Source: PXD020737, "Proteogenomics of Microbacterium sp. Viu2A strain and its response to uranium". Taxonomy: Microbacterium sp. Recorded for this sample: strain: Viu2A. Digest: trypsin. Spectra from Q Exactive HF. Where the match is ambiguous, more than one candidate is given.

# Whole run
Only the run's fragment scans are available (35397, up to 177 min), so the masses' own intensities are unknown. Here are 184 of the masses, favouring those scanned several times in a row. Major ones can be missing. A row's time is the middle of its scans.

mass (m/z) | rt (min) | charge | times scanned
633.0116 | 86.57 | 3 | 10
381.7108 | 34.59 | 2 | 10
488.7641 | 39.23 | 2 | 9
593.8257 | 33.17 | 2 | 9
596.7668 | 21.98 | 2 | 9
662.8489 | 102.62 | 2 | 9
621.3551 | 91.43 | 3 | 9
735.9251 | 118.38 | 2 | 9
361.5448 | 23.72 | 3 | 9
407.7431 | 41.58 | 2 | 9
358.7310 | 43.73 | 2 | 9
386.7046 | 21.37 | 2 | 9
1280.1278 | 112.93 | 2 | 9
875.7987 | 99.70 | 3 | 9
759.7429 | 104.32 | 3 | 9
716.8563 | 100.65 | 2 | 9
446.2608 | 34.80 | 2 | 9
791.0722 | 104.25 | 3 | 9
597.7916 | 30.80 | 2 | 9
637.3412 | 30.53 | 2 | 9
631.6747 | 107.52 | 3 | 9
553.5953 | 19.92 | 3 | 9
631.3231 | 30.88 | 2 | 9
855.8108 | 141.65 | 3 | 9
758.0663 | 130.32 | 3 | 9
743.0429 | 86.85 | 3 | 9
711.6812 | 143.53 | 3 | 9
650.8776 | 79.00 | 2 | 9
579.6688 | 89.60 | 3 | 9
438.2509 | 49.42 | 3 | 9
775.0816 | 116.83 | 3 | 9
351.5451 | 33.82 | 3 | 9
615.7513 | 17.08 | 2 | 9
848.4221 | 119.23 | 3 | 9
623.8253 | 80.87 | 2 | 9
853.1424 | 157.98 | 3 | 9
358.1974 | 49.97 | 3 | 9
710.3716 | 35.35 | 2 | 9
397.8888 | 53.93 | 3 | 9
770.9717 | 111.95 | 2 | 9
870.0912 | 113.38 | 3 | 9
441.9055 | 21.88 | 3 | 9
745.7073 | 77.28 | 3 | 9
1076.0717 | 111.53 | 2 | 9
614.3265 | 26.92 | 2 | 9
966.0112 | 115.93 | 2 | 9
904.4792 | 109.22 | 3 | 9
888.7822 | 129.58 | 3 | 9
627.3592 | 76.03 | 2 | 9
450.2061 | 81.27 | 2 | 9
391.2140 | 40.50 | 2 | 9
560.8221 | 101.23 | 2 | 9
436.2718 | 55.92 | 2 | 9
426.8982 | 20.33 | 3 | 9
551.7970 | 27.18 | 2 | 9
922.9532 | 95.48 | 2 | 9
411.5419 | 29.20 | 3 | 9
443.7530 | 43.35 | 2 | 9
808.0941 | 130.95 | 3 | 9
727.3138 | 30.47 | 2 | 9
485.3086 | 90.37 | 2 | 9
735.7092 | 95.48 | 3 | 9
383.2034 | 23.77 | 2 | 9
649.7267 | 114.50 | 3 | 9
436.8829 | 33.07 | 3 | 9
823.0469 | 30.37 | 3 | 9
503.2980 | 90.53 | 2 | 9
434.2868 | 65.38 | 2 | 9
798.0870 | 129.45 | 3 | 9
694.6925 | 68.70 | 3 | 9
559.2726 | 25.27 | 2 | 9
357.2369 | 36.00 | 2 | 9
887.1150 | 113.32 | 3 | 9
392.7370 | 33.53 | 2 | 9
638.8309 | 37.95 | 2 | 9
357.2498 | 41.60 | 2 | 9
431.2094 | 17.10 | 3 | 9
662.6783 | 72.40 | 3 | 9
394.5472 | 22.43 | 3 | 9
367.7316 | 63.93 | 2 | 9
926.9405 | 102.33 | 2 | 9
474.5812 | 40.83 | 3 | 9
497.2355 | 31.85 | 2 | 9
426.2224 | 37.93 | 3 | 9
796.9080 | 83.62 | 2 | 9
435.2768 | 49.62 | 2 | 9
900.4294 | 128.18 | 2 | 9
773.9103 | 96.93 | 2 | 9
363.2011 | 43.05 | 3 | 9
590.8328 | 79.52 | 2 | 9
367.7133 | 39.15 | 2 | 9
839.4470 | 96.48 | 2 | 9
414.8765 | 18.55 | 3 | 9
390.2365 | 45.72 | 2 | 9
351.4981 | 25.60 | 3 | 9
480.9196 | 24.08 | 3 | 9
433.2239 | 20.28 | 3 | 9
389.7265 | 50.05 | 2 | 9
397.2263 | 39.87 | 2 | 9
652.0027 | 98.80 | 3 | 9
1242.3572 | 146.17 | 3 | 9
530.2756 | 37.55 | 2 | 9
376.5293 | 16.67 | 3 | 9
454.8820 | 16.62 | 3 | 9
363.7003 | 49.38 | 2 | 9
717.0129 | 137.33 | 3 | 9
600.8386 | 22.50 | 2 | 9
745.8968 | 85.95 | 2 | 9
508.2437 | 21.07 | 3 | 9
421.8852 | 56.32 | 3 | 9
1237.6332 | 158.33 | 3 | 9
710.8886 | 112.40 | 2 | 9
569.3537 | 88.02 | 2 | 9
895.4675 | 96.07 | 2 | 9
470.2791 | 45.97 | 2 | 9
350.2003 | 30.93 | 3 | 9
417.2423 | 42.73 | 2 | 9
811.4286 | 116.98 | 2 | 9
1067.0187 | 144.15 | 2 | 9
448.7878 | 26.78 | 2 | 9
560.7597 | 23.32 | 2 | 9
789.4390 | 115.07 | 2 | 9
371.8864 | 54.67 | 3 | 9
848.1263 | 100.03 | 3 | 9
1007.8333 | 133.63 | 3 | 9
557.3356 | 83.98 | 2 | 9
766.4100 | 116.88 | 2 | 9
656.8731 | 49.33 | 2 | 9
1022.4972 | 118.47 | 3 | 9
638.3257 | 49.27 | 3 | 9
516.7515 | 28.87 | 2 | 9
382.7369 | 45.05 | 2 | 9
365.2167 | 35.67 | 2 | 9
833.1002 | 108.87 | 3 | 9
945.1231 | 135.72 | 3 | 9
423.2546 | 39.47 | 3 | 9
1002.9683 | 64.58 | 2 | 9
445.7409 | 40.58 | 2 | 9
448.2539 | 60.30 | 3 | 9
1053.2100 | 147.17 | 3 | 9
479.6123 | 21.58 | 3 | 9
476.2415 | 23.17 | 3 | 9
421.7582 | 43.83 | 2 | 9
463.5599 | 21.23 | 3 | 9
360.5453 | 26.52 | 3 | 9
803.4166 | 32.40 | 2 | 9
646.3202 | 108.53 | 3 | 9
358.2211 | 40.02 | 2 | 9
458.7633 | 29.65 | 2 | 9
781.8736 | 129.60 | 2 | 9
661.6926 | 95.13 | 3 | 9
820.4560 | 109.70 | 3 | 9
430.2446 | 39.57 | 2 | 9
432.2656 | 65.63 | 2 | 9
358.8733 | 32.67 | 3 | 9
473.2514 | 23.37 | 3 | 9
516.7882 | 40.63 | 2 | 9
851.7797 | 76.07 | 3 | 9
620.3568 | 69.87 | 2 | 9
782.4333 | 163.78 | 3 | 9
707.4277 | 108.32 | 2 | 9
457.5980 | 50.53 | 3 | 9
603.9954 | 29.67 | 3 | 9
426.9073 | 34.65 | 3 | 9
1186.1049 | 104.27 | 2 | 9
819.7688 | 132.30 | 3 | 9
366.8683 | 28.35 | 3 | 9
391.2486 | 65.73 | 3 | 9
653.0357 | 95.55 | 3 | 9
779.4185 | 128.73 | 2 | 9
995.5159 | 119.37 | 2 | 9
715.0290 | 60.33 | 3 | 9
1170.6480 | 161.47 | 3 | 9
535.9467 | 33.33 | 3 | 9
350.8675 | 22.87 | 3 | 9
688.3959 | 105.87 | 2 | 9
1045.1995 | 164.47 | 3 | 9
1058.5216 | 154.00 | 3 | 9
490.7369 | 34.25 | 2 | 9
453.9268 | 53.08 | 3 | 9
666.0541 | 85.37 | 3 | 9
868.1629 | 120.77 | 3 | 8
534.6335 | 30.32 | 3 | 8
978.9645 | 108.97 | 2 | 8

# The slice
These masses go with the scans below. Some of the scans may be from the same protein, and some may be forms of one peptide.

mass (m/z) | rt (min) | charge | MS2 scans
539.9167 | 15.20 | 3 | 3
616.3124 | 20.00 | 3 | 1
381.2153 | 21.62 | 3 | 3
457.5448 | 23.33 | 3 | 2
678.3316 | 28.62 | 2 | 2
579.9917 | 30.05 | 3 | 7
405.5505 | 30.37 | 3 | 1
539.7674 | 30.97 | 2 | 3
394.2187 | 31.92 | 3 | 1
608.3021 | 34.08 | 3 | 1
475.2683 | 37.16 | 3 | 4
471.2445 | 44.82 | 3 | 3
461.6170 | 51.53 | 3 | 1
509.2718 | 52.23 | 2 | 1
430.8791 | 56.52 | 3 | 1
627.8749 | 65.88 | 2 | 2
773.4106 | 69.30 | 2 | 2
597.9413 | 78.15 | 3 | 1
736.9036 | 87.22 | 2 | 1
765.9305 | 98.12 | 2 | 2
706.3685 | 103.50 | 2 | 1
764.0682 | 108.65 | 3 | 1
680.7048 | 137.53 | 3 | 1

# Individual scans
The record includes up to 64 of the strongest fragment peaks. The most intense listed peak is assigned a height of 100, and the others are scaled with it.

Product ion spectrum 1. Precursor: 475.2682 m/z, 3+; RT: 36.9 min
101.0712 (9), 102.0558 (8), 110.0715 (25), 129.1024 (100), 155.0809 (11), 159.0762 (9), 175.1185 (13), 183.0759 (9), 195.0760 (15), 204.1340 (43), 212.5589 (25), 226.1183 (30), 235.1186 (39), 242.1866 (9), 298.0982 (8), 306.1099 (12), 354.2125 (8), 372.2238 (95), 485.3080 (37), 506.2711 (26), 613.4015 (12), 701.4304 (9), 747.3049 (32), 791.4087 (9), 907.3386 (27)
Explained peaks: 101.0712 -> immonium Q | 102.0558 -> immonium E | 129.1024 -> y1-H2O+ | 195.0760 -> b2-NH3+ | 204.1340 -> y2+ | 226.1183 -> internal PAG | 354.2125 -> y4-H2O+ | 372.2238 -> y4+ | 485.3080 -> y5+ | 613.4015 -> y6+
Candidate: NPQTGAEIKIPAGK
Estimated confidence: 90%
Could also be: none found
Protein: HU family DNA-binding protein (NMQ05_17290, A0ACD4B633, Microbacterium maritypicum)

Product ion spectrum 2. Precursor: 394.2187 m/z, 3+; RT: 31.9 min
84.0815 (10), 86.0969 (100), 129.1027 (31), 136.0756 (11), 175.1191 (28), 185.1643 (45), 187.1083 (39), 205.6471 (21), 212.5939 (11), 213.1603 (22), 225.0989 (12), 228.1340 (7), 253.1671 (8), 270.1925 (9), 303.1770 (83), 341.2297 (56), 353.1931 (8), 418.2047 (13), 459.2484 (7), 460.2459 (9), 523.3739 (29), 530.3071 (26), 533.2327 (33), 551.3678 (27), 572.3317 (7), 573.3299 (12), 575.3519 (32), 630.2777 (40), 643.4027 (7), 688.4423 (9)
Explained peaks: 86.0969 -> immonium L/I | 175.1191 -> y1+ | 253.1671 -> b2-NH3+ | 270.1925 -> b2+ | 303.1770 -> y2+ | 341.2297 -> b3+ | 418.2047 -> y3+ | 523.3739 -> a5+ | 533.2327 -> y4+ | 551.3678 -> b5+
Candidate: LRAPLPDDQR
Estimated confidence: 99%
Could also be: none found
Protein: Acyl-CoA thioesterase 2 (F6W70_07915, A0AAD3X4U4, Microbacterium maritypicum)

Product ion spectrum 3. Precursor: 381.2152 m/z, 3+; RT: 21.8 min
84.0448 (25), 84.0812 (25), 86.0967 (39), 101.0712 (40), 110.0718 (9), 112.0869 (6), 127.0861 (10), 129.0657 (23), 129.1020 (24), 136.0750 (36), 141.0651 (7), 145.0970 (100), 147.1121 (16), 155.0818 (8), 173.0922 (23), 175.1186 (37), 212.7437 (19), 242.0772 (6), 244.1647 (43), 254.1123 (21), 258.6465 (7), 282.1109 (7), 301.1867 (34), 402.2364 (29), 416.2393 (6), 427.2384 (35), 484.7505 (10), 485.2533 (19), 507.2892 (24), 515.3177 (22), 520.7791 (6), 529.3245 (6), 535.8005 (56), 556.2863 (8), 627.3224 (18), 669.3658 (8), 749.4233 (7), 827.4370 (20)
Explained peaks: 84.0448 -> immonium Q-NH3 | 84.0812 -> immonium K-NH3 | 86.0967 -> immonium L/I | 101.0712 -> a2+ | 112.0869 -> immonium R-NH3 | 127.0861 -> internal GP-CO | 129.0657 -> b2+ | 129.1020 -> y1-H2O+ | 147.1121 -> y1+ | 155.0818 -> internal GP | 244.1647 -> y2+ | 301.1867 -> y3+ | 402.2364 -> y4+ | 507.2892 -> y9++ | 515.3177 -> y5+ | 535.8005 -> y10++ | 627.3224 -> b6+
Candidate: AGDRVQLTGPK
Estimated confidence: 99%
Could also be: none found
Protein: tRNA (Adenine-N1)-methyltransferase (NMQ05_09180, A0ACD4BB60, Microbacterium maritypicum)

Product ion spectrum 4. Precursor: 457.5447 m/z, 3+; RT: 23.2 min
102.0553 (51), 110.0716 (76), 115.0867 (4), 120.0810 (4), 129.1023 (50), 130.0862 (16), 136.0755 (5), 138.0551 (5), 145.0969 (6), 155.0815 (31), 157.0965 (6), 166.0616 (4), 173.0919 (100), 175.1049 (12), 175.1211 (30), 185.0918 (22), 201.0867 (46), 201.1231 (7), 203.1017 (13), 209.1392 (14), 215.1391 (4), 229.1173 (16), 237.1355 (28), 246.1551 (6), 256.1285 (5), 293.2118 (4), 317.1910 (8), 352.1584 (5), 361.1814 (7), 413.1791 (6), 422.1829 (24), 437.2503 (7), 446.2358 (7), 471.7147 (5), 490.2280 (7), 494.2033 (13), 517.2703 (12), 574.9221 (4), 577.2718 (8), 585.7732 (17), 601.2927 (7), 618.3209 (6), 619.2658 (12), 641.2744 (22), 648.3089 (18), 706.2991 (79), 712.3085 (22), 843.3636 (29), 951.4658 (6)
Explained peaks: 102.0553 -> immonium E | 110.0716 -> immonium H | 173.0919 -> a2+ | 175.1211 -> y1+ | 201.0867 -> b2+ | 201.1231 -> internal LD-CO | 209.1392 -> internal VH-CO | 229.1173 -> internal LD | 237.1355 -> internal VH | 352.1584 -> internal DVH | 361.1814 -> y3+ | 413.1791 -> y7-H2O++ | 422.1829 -> y7++ | 471.7147 -> y8++ | 490.2280 -> y4+ | 585.7732 -> y10++ | 619.2658 -> y5+ | 706.2991 -> y6+ | 843.3636 -> y7+
Candidate: AELDVHSEEGER
Estimated confidence: 99%
Could also be: none found
Protein: ABC transporter ATP-binding protein/permease (NMQ05_05535, A0ACD4B985, Microbacterium maritypicum)

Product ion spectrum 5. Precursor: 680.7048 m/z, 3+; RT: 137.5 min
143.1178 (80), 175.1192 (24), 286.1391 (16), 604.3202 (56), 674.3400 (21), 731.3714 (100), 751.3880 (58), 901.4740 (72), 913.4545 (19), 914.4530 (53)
Explained peaks: 175.1192 -> y1+ | 674.3400 -> y6+ | 731.3714 -> y7+ | 901.4740 -> y9+ | 913.4545 -> b10+
Candidate: AGLTAAEVAELLGIGVDDVAR
Estimated confidence: 90%
Could also be: none found
Protein: DUF3071 domain-containing protein (F6W70_08880, A0AAD3X8H6, Microbacterium maritypicum)
Probably mixed in: GIDIDAAVEEIYFGQFPR/3 at m/z 680.67, with 286.1391 -> b3+ | 604.3202 -> y5+ | 751.3880 -> y6+ | 914.4530 -> y7+

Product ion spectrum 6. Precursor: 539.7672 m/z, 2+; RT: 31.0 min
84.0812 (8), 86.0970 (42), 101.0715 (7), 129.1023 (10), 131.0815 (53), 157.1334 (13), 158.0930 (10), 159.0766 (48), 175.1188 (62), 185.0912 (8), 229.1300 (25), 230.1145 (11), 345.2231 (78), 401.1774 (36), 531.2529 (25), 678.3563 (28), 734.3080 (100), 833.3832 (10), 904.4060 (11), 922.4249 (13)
Explained peaks: 158.0930 -> y1-NH3+ | 175.1188 -> y1+ | 229.1300 -> y2-NH3+ | 345.2231 -> y3+ | 401.1774 -> b3+ | 531.2529 -> precursor-NH3++ | 678.3563 -> y6+ | 734.3080 -> b6+ | 833.3832 -> b7+ | 904.4060 -> b8+ | 922.4249 -> y8+
Candidate: REDFADVAR
Estimated confidence: 99%
Could also be: none found
Protein: tRNA (Adenine-N1)-methyltransferase (NMQ05_09180, A0ACD4BB60, Microbacterium maritypicum)

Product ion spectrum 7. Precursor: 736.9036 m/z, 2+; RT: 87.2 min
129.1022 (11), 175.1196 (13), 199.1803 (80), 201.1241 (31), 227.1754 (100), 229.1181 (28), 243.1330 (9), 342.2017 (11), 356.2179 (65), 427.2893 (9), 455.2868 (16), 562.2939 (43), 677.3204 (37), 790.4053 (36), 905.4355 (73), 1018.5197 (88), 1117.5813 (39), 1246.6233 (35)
Explained peaks: 175.1196 -> y1+ | 199.1803 -> a2+ | 201.1241 -> internal EV-CO | 227.1754 -> b2+ | 229.1181 -> internal EV | 243.1330 -> internal LE | 342.2017 -> internal LEV | 356.2179 -> b3+ | 427.2893 -> a4+ | 455.2868 -> b4+ | 562.2939 -> y5+ | 677.3204 -> y6+ | 790.4053 -> y7+ | 905.4355 -> y8+ | 1018.5197 -> y9+ | 1117.5813 -> y10+ | 1246.6233 -> y11+
Candidate: LLEVLDLDSTQAR
Estimated confidence: 50%
Could also be: LLEVIDLDSTQAR (prob. 50%)
Protein: Acyl-CoA thioesterase 2 (F6W70_07915, A0AAD3X4U4, Microbacterium maritypicum)

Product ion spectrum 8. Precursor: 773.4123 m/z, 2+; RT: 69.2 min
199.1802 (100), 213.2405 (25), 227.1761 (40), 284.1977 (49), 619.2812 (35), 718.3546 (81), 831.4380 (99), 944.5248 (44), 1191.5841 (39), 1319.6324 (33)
Explained peaks: 199.1802 -> a2+ | 227.1761 -> b2+ | 284.1977 -> b3+ | 718.3546 -> y7+ | 1319.6324 -> y13+
Candidate: IIGERTSAAMQAAAR
Estimated confidence: 60%
Could also be: none found
Protein: Recombinase family protein (NMQ05_03980, A0ACD4B896, Microbacterium maritypicum), if the peptide is right

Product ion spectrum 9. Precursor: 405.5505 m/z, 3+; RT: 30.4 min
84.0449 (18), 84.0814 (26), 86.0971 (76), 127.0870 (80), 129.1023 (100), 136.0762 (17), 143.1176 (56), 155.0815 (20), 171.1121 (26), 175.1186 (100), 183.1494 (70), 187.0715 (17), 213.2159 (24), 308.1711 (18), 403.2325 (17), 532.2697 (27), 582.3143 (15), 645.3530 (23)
Explained peaks: 84.0449 -> immonium E-H2O | 84.0814 -> immonium K-NH3 | 86.0971 -> immonium L/I | 127.0870 -> a2+ | 155.0815 -> b2+ | 175.1186 -> y1+ | 187.0715 -> internal GE | 403.2325 -> y3+ | 532.2697 -> y4+ | 645.3530 -> y5+
Candidate: GPGETKIELDR
Estimated confidence: 99%
Could also be: none found
Protein: GTPase HflX (hflX, A0AAD3X4J4, Microbacterium maritypicum)

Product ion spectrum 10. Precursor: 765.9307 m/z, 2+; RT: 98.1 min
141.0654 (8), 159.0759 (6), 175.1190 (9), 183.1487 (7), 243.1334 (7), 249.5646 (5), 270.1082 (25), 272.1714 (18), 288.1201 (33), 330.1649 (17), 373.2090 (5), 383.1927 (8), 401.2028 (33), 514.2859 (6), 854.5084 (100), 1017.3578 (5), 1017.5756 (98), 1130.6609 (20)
Explained peaks: 141.0654 -> b2-H2O+ | 159.0759 -> b2+ | 175.1190 -> y1+ | 243.1334 -> internal EL | 270.1082 -> b3-H2O+ | 288.1201 -> b3+ | 330.1649 -> internal SEL | 373.2090 -> a4+ | 383.1927 -> b4-H2O+ | 401.2028 -> b4+ | 514.2859 -> b5+ | 854.5084 -> y8+ | 1017.5756 -> y9+ | 1130.6609 -> y10+
Candidate: ASELIYPIAVAVER
Estimated confidence: 90%
Could also be: none found
Protein: NAD(P)H-quinone dehydrogenase (F6W70_15255, A0AAD3ZYS6, Microbacterium maritypicum)

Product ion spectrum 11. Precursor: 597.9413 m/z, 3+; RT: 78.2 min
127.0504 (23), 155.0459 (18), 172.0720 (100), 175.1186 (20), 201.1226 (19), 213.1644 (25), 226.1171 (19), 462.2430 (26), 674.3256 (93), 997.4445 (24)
Explained peaks: 155.0459 -> b2-NH3+ | 172.0720 -> b2+ | 175.1186 -> y1+ | 462.2430 -> y3+ | 674.3256 -> y5+ | 997.4445 -> y8+
Candidate: GNVETFFGEHPDTWR
Estimated confidence: 90%
Could also be: none found
Protein: tRNA (Adenine-N1)-methyltransferase (NMQ05_09180, A0ACD4BB60, Microbacterium maritypicum)

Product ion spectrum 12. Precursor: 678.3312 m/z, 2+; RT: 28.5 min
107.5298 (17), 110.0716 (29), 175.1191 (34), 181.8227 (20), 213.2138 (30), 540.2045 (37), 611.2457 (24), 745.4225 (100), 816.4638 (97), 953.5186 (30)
Explained peaks: 110.0716 -> immonium H | 175.1191 -> y1+ | 540.2045 -> b5+ | 611.2457 -> b6+ | 745.4225 -> y6+ | 816.4638 -> y7+ | 953.5186 -> y8+
Candidate: SAEDHAIQTVER
Estimated confidence: 90%
Could also be: none found
Protein: Acyl-CoA thioesterase 2 (F6W70_07915, A0AAD3X4U4, Microbacterium maritypicum)

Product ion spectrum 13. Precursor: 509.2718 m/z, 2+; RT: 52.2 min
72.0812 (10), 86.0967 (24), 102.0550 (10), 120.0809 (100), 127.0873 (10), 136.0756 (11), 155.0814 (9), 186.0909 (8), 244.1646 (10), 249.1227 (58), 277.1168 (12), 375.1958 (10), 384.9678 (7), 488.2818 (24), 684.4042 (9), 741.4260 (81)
Explained peaks: 72.0812 -> immonium V | 86.0967 -> immonium L/I | 102.0550 -> immonium E | 120.0809 -> immonium F | 127.0873 -> internal GP-CO | 155.0814 -> internal GP | 249.1227 -> a2+ | 277.1168 -> b2+ | 375.1958 -> y3+ | 488.2818 -> y4+ | 684.4042 -> y6+ | 741.4260 -> y7+
Candidate: FEGPVLAER
Estimated confidence: 99%
Could also be: none found
Protein: DUF3071 domain-containing protein (F6W70_08880, A0AAD3X8H6, Microbacterium maritypicum)

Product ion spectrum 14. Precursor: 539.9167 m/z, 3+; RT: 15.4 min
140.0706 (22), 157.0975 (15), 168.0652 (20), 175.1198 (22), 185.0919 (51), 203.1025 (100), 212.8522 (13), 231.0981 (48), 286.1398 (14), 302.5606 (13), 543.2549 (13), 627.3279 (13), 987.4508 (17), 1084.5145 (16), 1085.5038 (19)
Explained peaks: 157.0975 -> internal PS-CO | 175.1198 -> y1+ | 185.0919 -> internal PS | 203.1025 -> a2+ | 231.0981 -> b2+ | 286.1398 -> internal TPS | 627.3279 -> y5+ | 987.4508 -> y9+ | 1084.5145 -> y10+
Candidate: TETTTPSTGDHTVDR
Estimated confidence: 90%
Could also be: none found
Protein: GTPase HflX (hflX, A0AAD3X4J4, Microbacterium maritypicum)

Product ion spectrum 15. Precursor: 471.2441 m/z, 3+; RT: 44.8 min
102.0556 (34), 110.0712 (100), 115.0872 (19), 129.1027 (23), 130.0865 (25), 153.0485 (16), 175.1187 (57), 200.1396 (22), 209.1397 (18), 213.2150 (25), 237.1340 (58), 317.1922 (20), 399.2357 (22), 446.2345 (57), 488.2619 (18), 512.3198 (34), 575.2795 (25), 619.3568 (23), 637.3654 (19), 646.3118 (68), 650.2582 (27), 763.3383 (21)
Explained peaks: 102.0556 -> immonium E | 110.0712 -> immonium H | 175.1187 -> y1+ | 209.1397 -> a2+ | 237.1340 -> b2+ | 317.1922 -> y3+ | 446.2345 -> y4+ | 575.2795 -> y5+ | 619.3568 -> b6-H2O+ | 637.3654 -> b6+ | 646.3118 -> y6+
Candidate: HVISSLEAEEAAR
Estimated confidence: 99%
Could also be: none found
Protein: ABC transporter ATP-binding protein/permease (NMQ05_05535, A0ACD4B985, Microbacterium maritypicum)
Probably mixed in: RLELHLDEC(cam)AR/3 at m/z 471.24, with 399.2357 -> b3+ | 512.3198 -> b4+ | 650.2582 -> y5+ | 763.3383 -> y6+

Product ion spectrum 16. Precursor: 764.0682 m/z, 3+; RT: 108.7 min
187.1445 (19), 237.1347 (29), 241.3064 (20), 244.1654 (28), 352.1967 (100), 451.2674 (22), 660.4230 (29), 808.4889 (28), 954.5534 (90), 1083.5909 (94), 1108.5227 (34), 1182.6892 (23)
Explained peaks: 187.1445 -> a2+ | 237.1347 -> internal HV | 244.1654 -> y2+ | 352.1967 -> b3+ | 451.2674 -> b4+ | 660.4230 -> y5+ | 954.5534 -> y7+ | 1083.5909 -> y8+ | 1108.5227 -> b10+
Candidate: TLHVIDAENDVEFFFLRPK
Estimated confidence: 90%
Could also be: none found
Protein: ATP phosphoribosyltransferase (hisG, A0AAJ5VED9, Microbacterium maritypicum)

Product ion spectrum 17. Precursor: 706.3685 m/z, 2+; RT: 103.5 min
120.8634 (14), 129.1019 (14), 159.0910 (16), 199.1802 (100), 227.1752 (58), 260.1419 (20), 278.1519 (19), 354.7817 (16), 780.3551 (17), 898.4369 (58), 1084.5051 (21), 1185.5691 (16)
Explained peaks: 129.1019 -> y1-H2O+ | 159.0910 -> immonium W | 199.1802 -> a2+ | 227.1752 -> b2+ | 260.1419 -> y2-H2O+ | 278.1519 -> y2+ | 780.3551 -> y6-NH3+ | 898.4369 -> y7+ | 1084.5051 -> y8+ | 1185.5691 -> y9+
Candidate: ILTWTQLYDMK
Estimated confidence: 90%
Could also be: none found
Protein: NAD(P)H-quinone dehydrogenase (F6W70_15255, A0AAD3ZYS6, Microbacterium maritypicum)

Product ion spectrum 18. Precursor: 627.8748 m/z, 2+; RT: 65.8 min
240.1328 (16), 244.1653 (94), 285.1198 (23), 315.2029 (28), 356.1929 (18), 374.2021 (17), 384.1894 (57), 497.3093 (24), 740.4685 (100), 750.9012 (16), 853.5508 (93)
Explained peaks: 244.1653 -> y2+ | 285.1198 -> b4-H2O+ | 315.2029 -> y3+ | 384.1894 -> b5-H2O+ | 740.4685 -> y8+ | 853.5508 -> y9+
Candidate: GSGTVIGGVIVAPK
Estimated confidence: 90%
Could also be: none found
Protein: NAD(P)H-quinone dehydrogenase (F6W70_15255, A0AAD3ZYS6, Microbacterium maritypicum)

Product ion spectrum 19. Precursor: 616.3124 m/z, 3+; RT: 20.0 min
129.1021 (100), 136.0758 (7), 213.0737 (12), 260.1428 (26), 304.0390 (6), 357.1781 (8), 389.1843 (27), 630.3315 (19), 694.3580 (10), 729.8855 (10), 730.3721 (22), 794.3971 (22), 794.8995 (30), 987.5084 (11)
Explained peaks: 136.0758 -> immonium Y | 260.1428 -> b2+ | 389.1843 -> b3+ | 630.3315 -> y12++ | 694.3580 -> y13++ | 729.8855 -> y14++ | 794.3971 -> y15++ | 794.8995 -> y15++ iso1 | 987.5084 -> y9-NH3+
Candidate: MKEAQGPTPAGTSRPYR
Estimated confidence: 90%
Could also be: none found
Protein: Uncharacterized protein (F6W70_14360, A0AAD3ZY39, Microbacterium maritypicum)

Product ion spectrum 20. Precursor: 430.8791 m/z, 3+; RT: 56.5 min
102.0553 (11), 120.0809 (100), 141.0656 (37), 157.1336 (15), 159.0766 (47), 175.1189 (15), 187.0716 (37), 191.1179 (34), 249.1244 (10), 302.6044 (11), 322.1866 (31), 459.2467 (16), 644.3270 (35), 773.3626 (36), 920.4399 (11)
Explained peaks: 102.0553 -> immonium E | 120.0809 -> immonium F | 159.0766 -> a2+ | 175.1189 -> y1+ | 187.0716 -> b2+ | 322.1866 -> y2+ | 459.2467 -> y3+ | 644.3270 -> y5+ | 773.3626 -> y6+ | 920.4399 -> y7+
Candidate: GELAFENAHFR
Estimated confidence: 99%
Could also be: none found
Protein: ABC transporter ATP-binding protein/permease (NMQ05_05535, A0ACD4B985, Microbacterium maritypicum)

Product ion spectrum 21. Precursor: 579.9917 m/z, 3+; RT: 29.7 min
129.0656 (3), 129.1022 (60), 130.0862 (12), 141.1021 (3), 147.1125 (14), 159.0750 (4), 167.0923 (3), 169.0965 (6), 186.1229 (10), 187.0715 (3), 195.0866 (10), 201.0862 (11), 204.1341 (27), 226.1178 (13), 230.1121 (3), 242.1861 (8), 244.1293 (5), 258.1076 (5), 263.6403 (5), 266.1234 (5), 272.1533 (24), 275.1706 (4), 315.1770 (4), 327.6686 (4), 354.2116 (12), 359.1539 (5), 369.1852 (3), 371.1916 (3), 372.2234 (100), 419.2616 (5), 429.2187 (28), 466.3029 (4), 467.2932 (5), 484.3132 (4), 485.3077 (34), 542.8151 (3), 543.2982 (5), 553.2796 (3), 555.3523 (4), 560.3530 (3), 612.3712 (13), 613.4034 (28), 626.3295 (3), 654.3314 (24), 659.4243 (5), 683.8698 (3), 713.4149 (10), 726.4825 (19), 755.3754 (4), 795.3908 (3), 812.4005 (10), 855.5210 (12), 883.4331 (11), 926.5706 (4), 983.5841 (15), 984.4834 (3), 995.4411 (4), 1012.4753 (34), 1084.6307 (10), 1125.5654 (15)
Relative to scan 1, this peptide measures about 314.17 Da heavier. Recurring here: that scan's y2+, y4+, y5+ and y6+.
Explained peaks: 129.0656 -> internal GA | 129.1022 -> y1-H2O+ | 130.0862 -> y1-NH3+ | 141.1021 -> internal PA-CO | 147.1125 -> y1+ | 159.0750 -> b2+ | 169.0965 -> internal PA | 186.1229 -> y2-H2O+ | 201.0862 -> internal AE | 204.1341 -> y2+ | 226.1178 -> internal PQ | 230.1121 -> internal QT | 242.1861 -> internal IK | 258.1076 -> internal GAE | 263.6403 -> b5++ | 275.1706 -> y3+ | 315.1770 -> b3+ | 327.6686 -> b6++ | 354.2116 -> y4-H2O+ | 359.1539 -> internal TGAE | 369.1852 -> b7-H2O++ | 371.1916 -> internal GAEI | 372.2234 -> y4+ | 419.2616 -> y8-H2O++ | 429.2187 -> b4+ | 484.3132 -> internal EIKI | 485.3077 -> y5+ | 542.8151 -> y11++ | 613.4034 -> y6+ | 654.3314 -> b6+ | 683.8698 -> b13++ | 726.4825 -> y7+ | 755.3754 -> b7+ | 812.4005 -> b8+ | 855.5210 -> y8+ | 883.4331 -> b9+ | 926.5706 -> y9+ | 983.5841 -> y10+ | 984.4834 -> a10+ | 995.4411 -> b10-NH3+ | 1012.4753 -> b10+ | 1084.6307 -> y11+ | 1125.5654 -> b11+
Candidate: TGRNPQTGAEIKIPAGK
Estimated confidence: 99%
Could also be: none found
Protein: HU family DNA-binding protein (NMQ05_17290, A0ACD4B633, Microbacterium maritypicum)

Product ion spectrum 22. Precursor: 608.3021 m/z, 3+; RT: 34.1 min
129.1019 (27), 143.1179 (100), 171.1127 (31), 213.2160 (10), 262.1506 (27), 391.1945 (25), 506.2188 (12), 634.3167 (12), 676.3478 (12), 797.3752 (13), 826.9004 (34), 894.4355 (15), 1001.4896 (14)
Explained peaks: 143.1179 -> a2+ | 171.1127 -> b2+ | 262.1506 -> y2+ | 391.1945 -> y3+ | 506.2188 -> y4+ | 634.3167 -> y5+ | 676.3478 -> y11++ | 797.3752 -> y6+ | 826.9004 -> y14++ | 894.4355 -> y7+
Candidate: AVDADRITSPYKDESR
Estimated confidence: 99%
Could also be: none found
Protein: DUF3071 domain-containing protein (F6W70_08880, A0AAD3X8H6, Microbacterium maritypicum)

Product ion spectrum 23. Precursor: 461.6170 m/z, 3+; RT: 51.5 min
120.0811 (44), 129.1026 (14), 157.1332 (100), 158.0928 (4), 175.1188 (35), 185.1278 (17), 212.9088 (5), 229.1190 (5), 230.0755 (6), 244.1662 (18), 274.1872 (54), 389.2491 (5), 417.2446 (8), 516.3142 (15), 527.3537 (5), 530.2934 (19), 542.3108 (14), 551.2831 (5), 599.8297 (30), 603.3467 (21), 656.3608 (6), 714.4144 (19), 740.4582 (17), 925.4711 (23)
Explained peaks: 129.1026 -> y1-H2O+ | 244.1662 -> y2+ | 527.3537 -> y5+ | 530.2934 -> b6+ | 740.4582 -> y8+
Candidate: KGSGTVIGGVIVAPK
Estimated confidence: 90%
Could also be: none found
Protein: NAD(P)H-quinone dehydrogenase (F6W70_15255, A0AAD3ZYS6, Microbacterium maritypicum)

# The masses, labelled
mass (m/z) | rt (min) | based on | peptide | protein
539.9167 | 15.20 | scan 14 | TETTTPSTGDHTVDR | hflX
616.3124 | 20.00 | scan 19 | MKEAQGPTPAGTSRPYR | Uncharacterized protein (A0AAD3ZY39)
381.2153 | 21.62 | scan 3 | AGDRVQLTGPK | tRNA (Adenine-N1)-methyltransferase (A0ACD4BB60)
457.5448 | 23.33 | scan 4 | AELDVHSEEGER | ABC transporter ATP-binding protein/permease (A0ACD4B985)
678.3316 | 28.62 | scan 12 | SAEDHAIQTVER | Acyl-CoA thioesterase 2 (A0AAD3X4U4)
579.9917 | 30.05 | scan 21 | TGRNPQTGAEIKIPAGK | HU family DNA-binding protein (A0ACD4B633)
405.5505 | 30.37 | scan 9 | GPGETKIELDR | hflX
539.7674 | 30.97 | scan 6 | REDFADVAR | tRNA (Adenine-N1)-methyltransferase (A0ACD4BB60)
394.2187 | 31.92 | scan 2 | LRAPLPDDQR | Acyl-CoA thioesterase 2 (A0AAD3X4U4)
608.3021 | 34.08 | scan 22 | AVDADRITSPYKDESR | DUF3071 domain-containing protein (A0AAD3X8H6)
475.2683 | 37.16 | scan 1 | NPQTGAEIKIPAGK | HU family DNA-binding protein (A0ACD4B633)
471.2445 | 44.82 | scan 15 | HVISSLEAEEAAR | ABC transporter ATP-binding protein/permease (A0ACD4B985)
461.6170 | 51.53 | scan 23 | KGSGTVIGGVIVAPK | NAD(P)H-quinone dehydrogenase (A0AAD3ZYS6)
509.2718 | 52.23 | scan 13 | FEGPVLAER | DUF3071 domain-containing protein (A0AAD3X8H6)
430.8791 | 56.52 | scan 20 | GELAFENAHFR | ABC transporter ATP-binding protein/permease (A0ACD4B985)
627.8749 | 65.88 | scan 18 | GSGTVIGGVIVAPK | NAD(P)H-quinone dehydrogenase (A0AAD3ZYS6)
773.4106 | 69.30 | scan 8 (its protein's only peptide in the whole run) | IIGERTSAAMQAAAR (uncertain) | Recombinase family protein (A0ACD4B896), if the peptide is right (rests on one peptide)
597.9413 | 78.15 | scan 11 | GNVETFFGEHPDTWR | tRNA (Adenine-N1)-methyltransferase (A0ACD4BB60)
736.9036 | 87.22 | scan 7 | LLEVLDLDSTQAR (I or L uncertain) | Acyl-CoA thioesterase 2 (A0AAD3X4U4)
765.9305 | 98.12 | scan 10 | ASELIYPIAVAVER | NAD(P)H-quinone dehydrogenase (A0AAD3ZYS6)
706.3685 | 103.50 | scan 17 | ILTWTQLYDMK | NAD(P)H-quinone dehydrogenase (A0AAD3ZYS6)
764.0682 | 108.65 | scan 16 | TLHVIDAENDVEFFFLRPK | hisG
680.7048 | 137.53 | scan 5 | AGLTAAEVAELLGIGVDDVAR | DUF3071 domain-containing protein (A0AAD3X8H6)

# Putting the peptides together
- Scans 1 and 21: 2 peptides of HU family DNA-binding protein (NMQ05_17290, A0ACD4B633, Microbacterium maritypicum). These scans cover residues 64-80 of its 95 residues.
- Scans 2, 7 and 12: 3 peptides of Acyl-CoA thioesterase 2 (F6W70_07915, A0AAD3X4U4, Microbacterium maritypicum). These scans cover residues 2-26 and 191-200 of its 296 residues.
- Scans 3, 6 and 11: 3 peptides of tRNA (Adenine-N1)-methyltransferase (NMQ05_09180, A0ACD4BB60, Microbacterium maritypicum). These scans cover residues 15-25 and 139-162 of its 339 residues.
- Scans 4, 15 and 20: 3 peptides of ABC transporter ATP-binding protein/permease (NMQ05_05535, A0ACD4B985, Microbacterium maritypicum). These scans cover residues 351-361, 456-467 and 592-604 of its 643 residues.
- Scans 5, 13 and 22: 3 peptides of DUF3071 domain-containing protein (F6W70_08880, A0AAD3X8H6, Microbacterium maritypicum). These scans cover residues 63-92 and 197-212 of its 349 residues.
- Scans 9 and 14: 2 peptides of GTPase HflX (hflX, A0AAD3X4J4, Microbacterium maritypicum). These scans cover residues 2-16 and 239-249 of its 503 residues.
- Scans 10, 17, 18 and 23: 4 peptides of NAD(P)H-quinone dehydrogenase (F6W70_15255, A0AAD3ZYS6, Microbacterium maritypicum). These scans cover residues 181-191 and 420-448 of its 482 residues.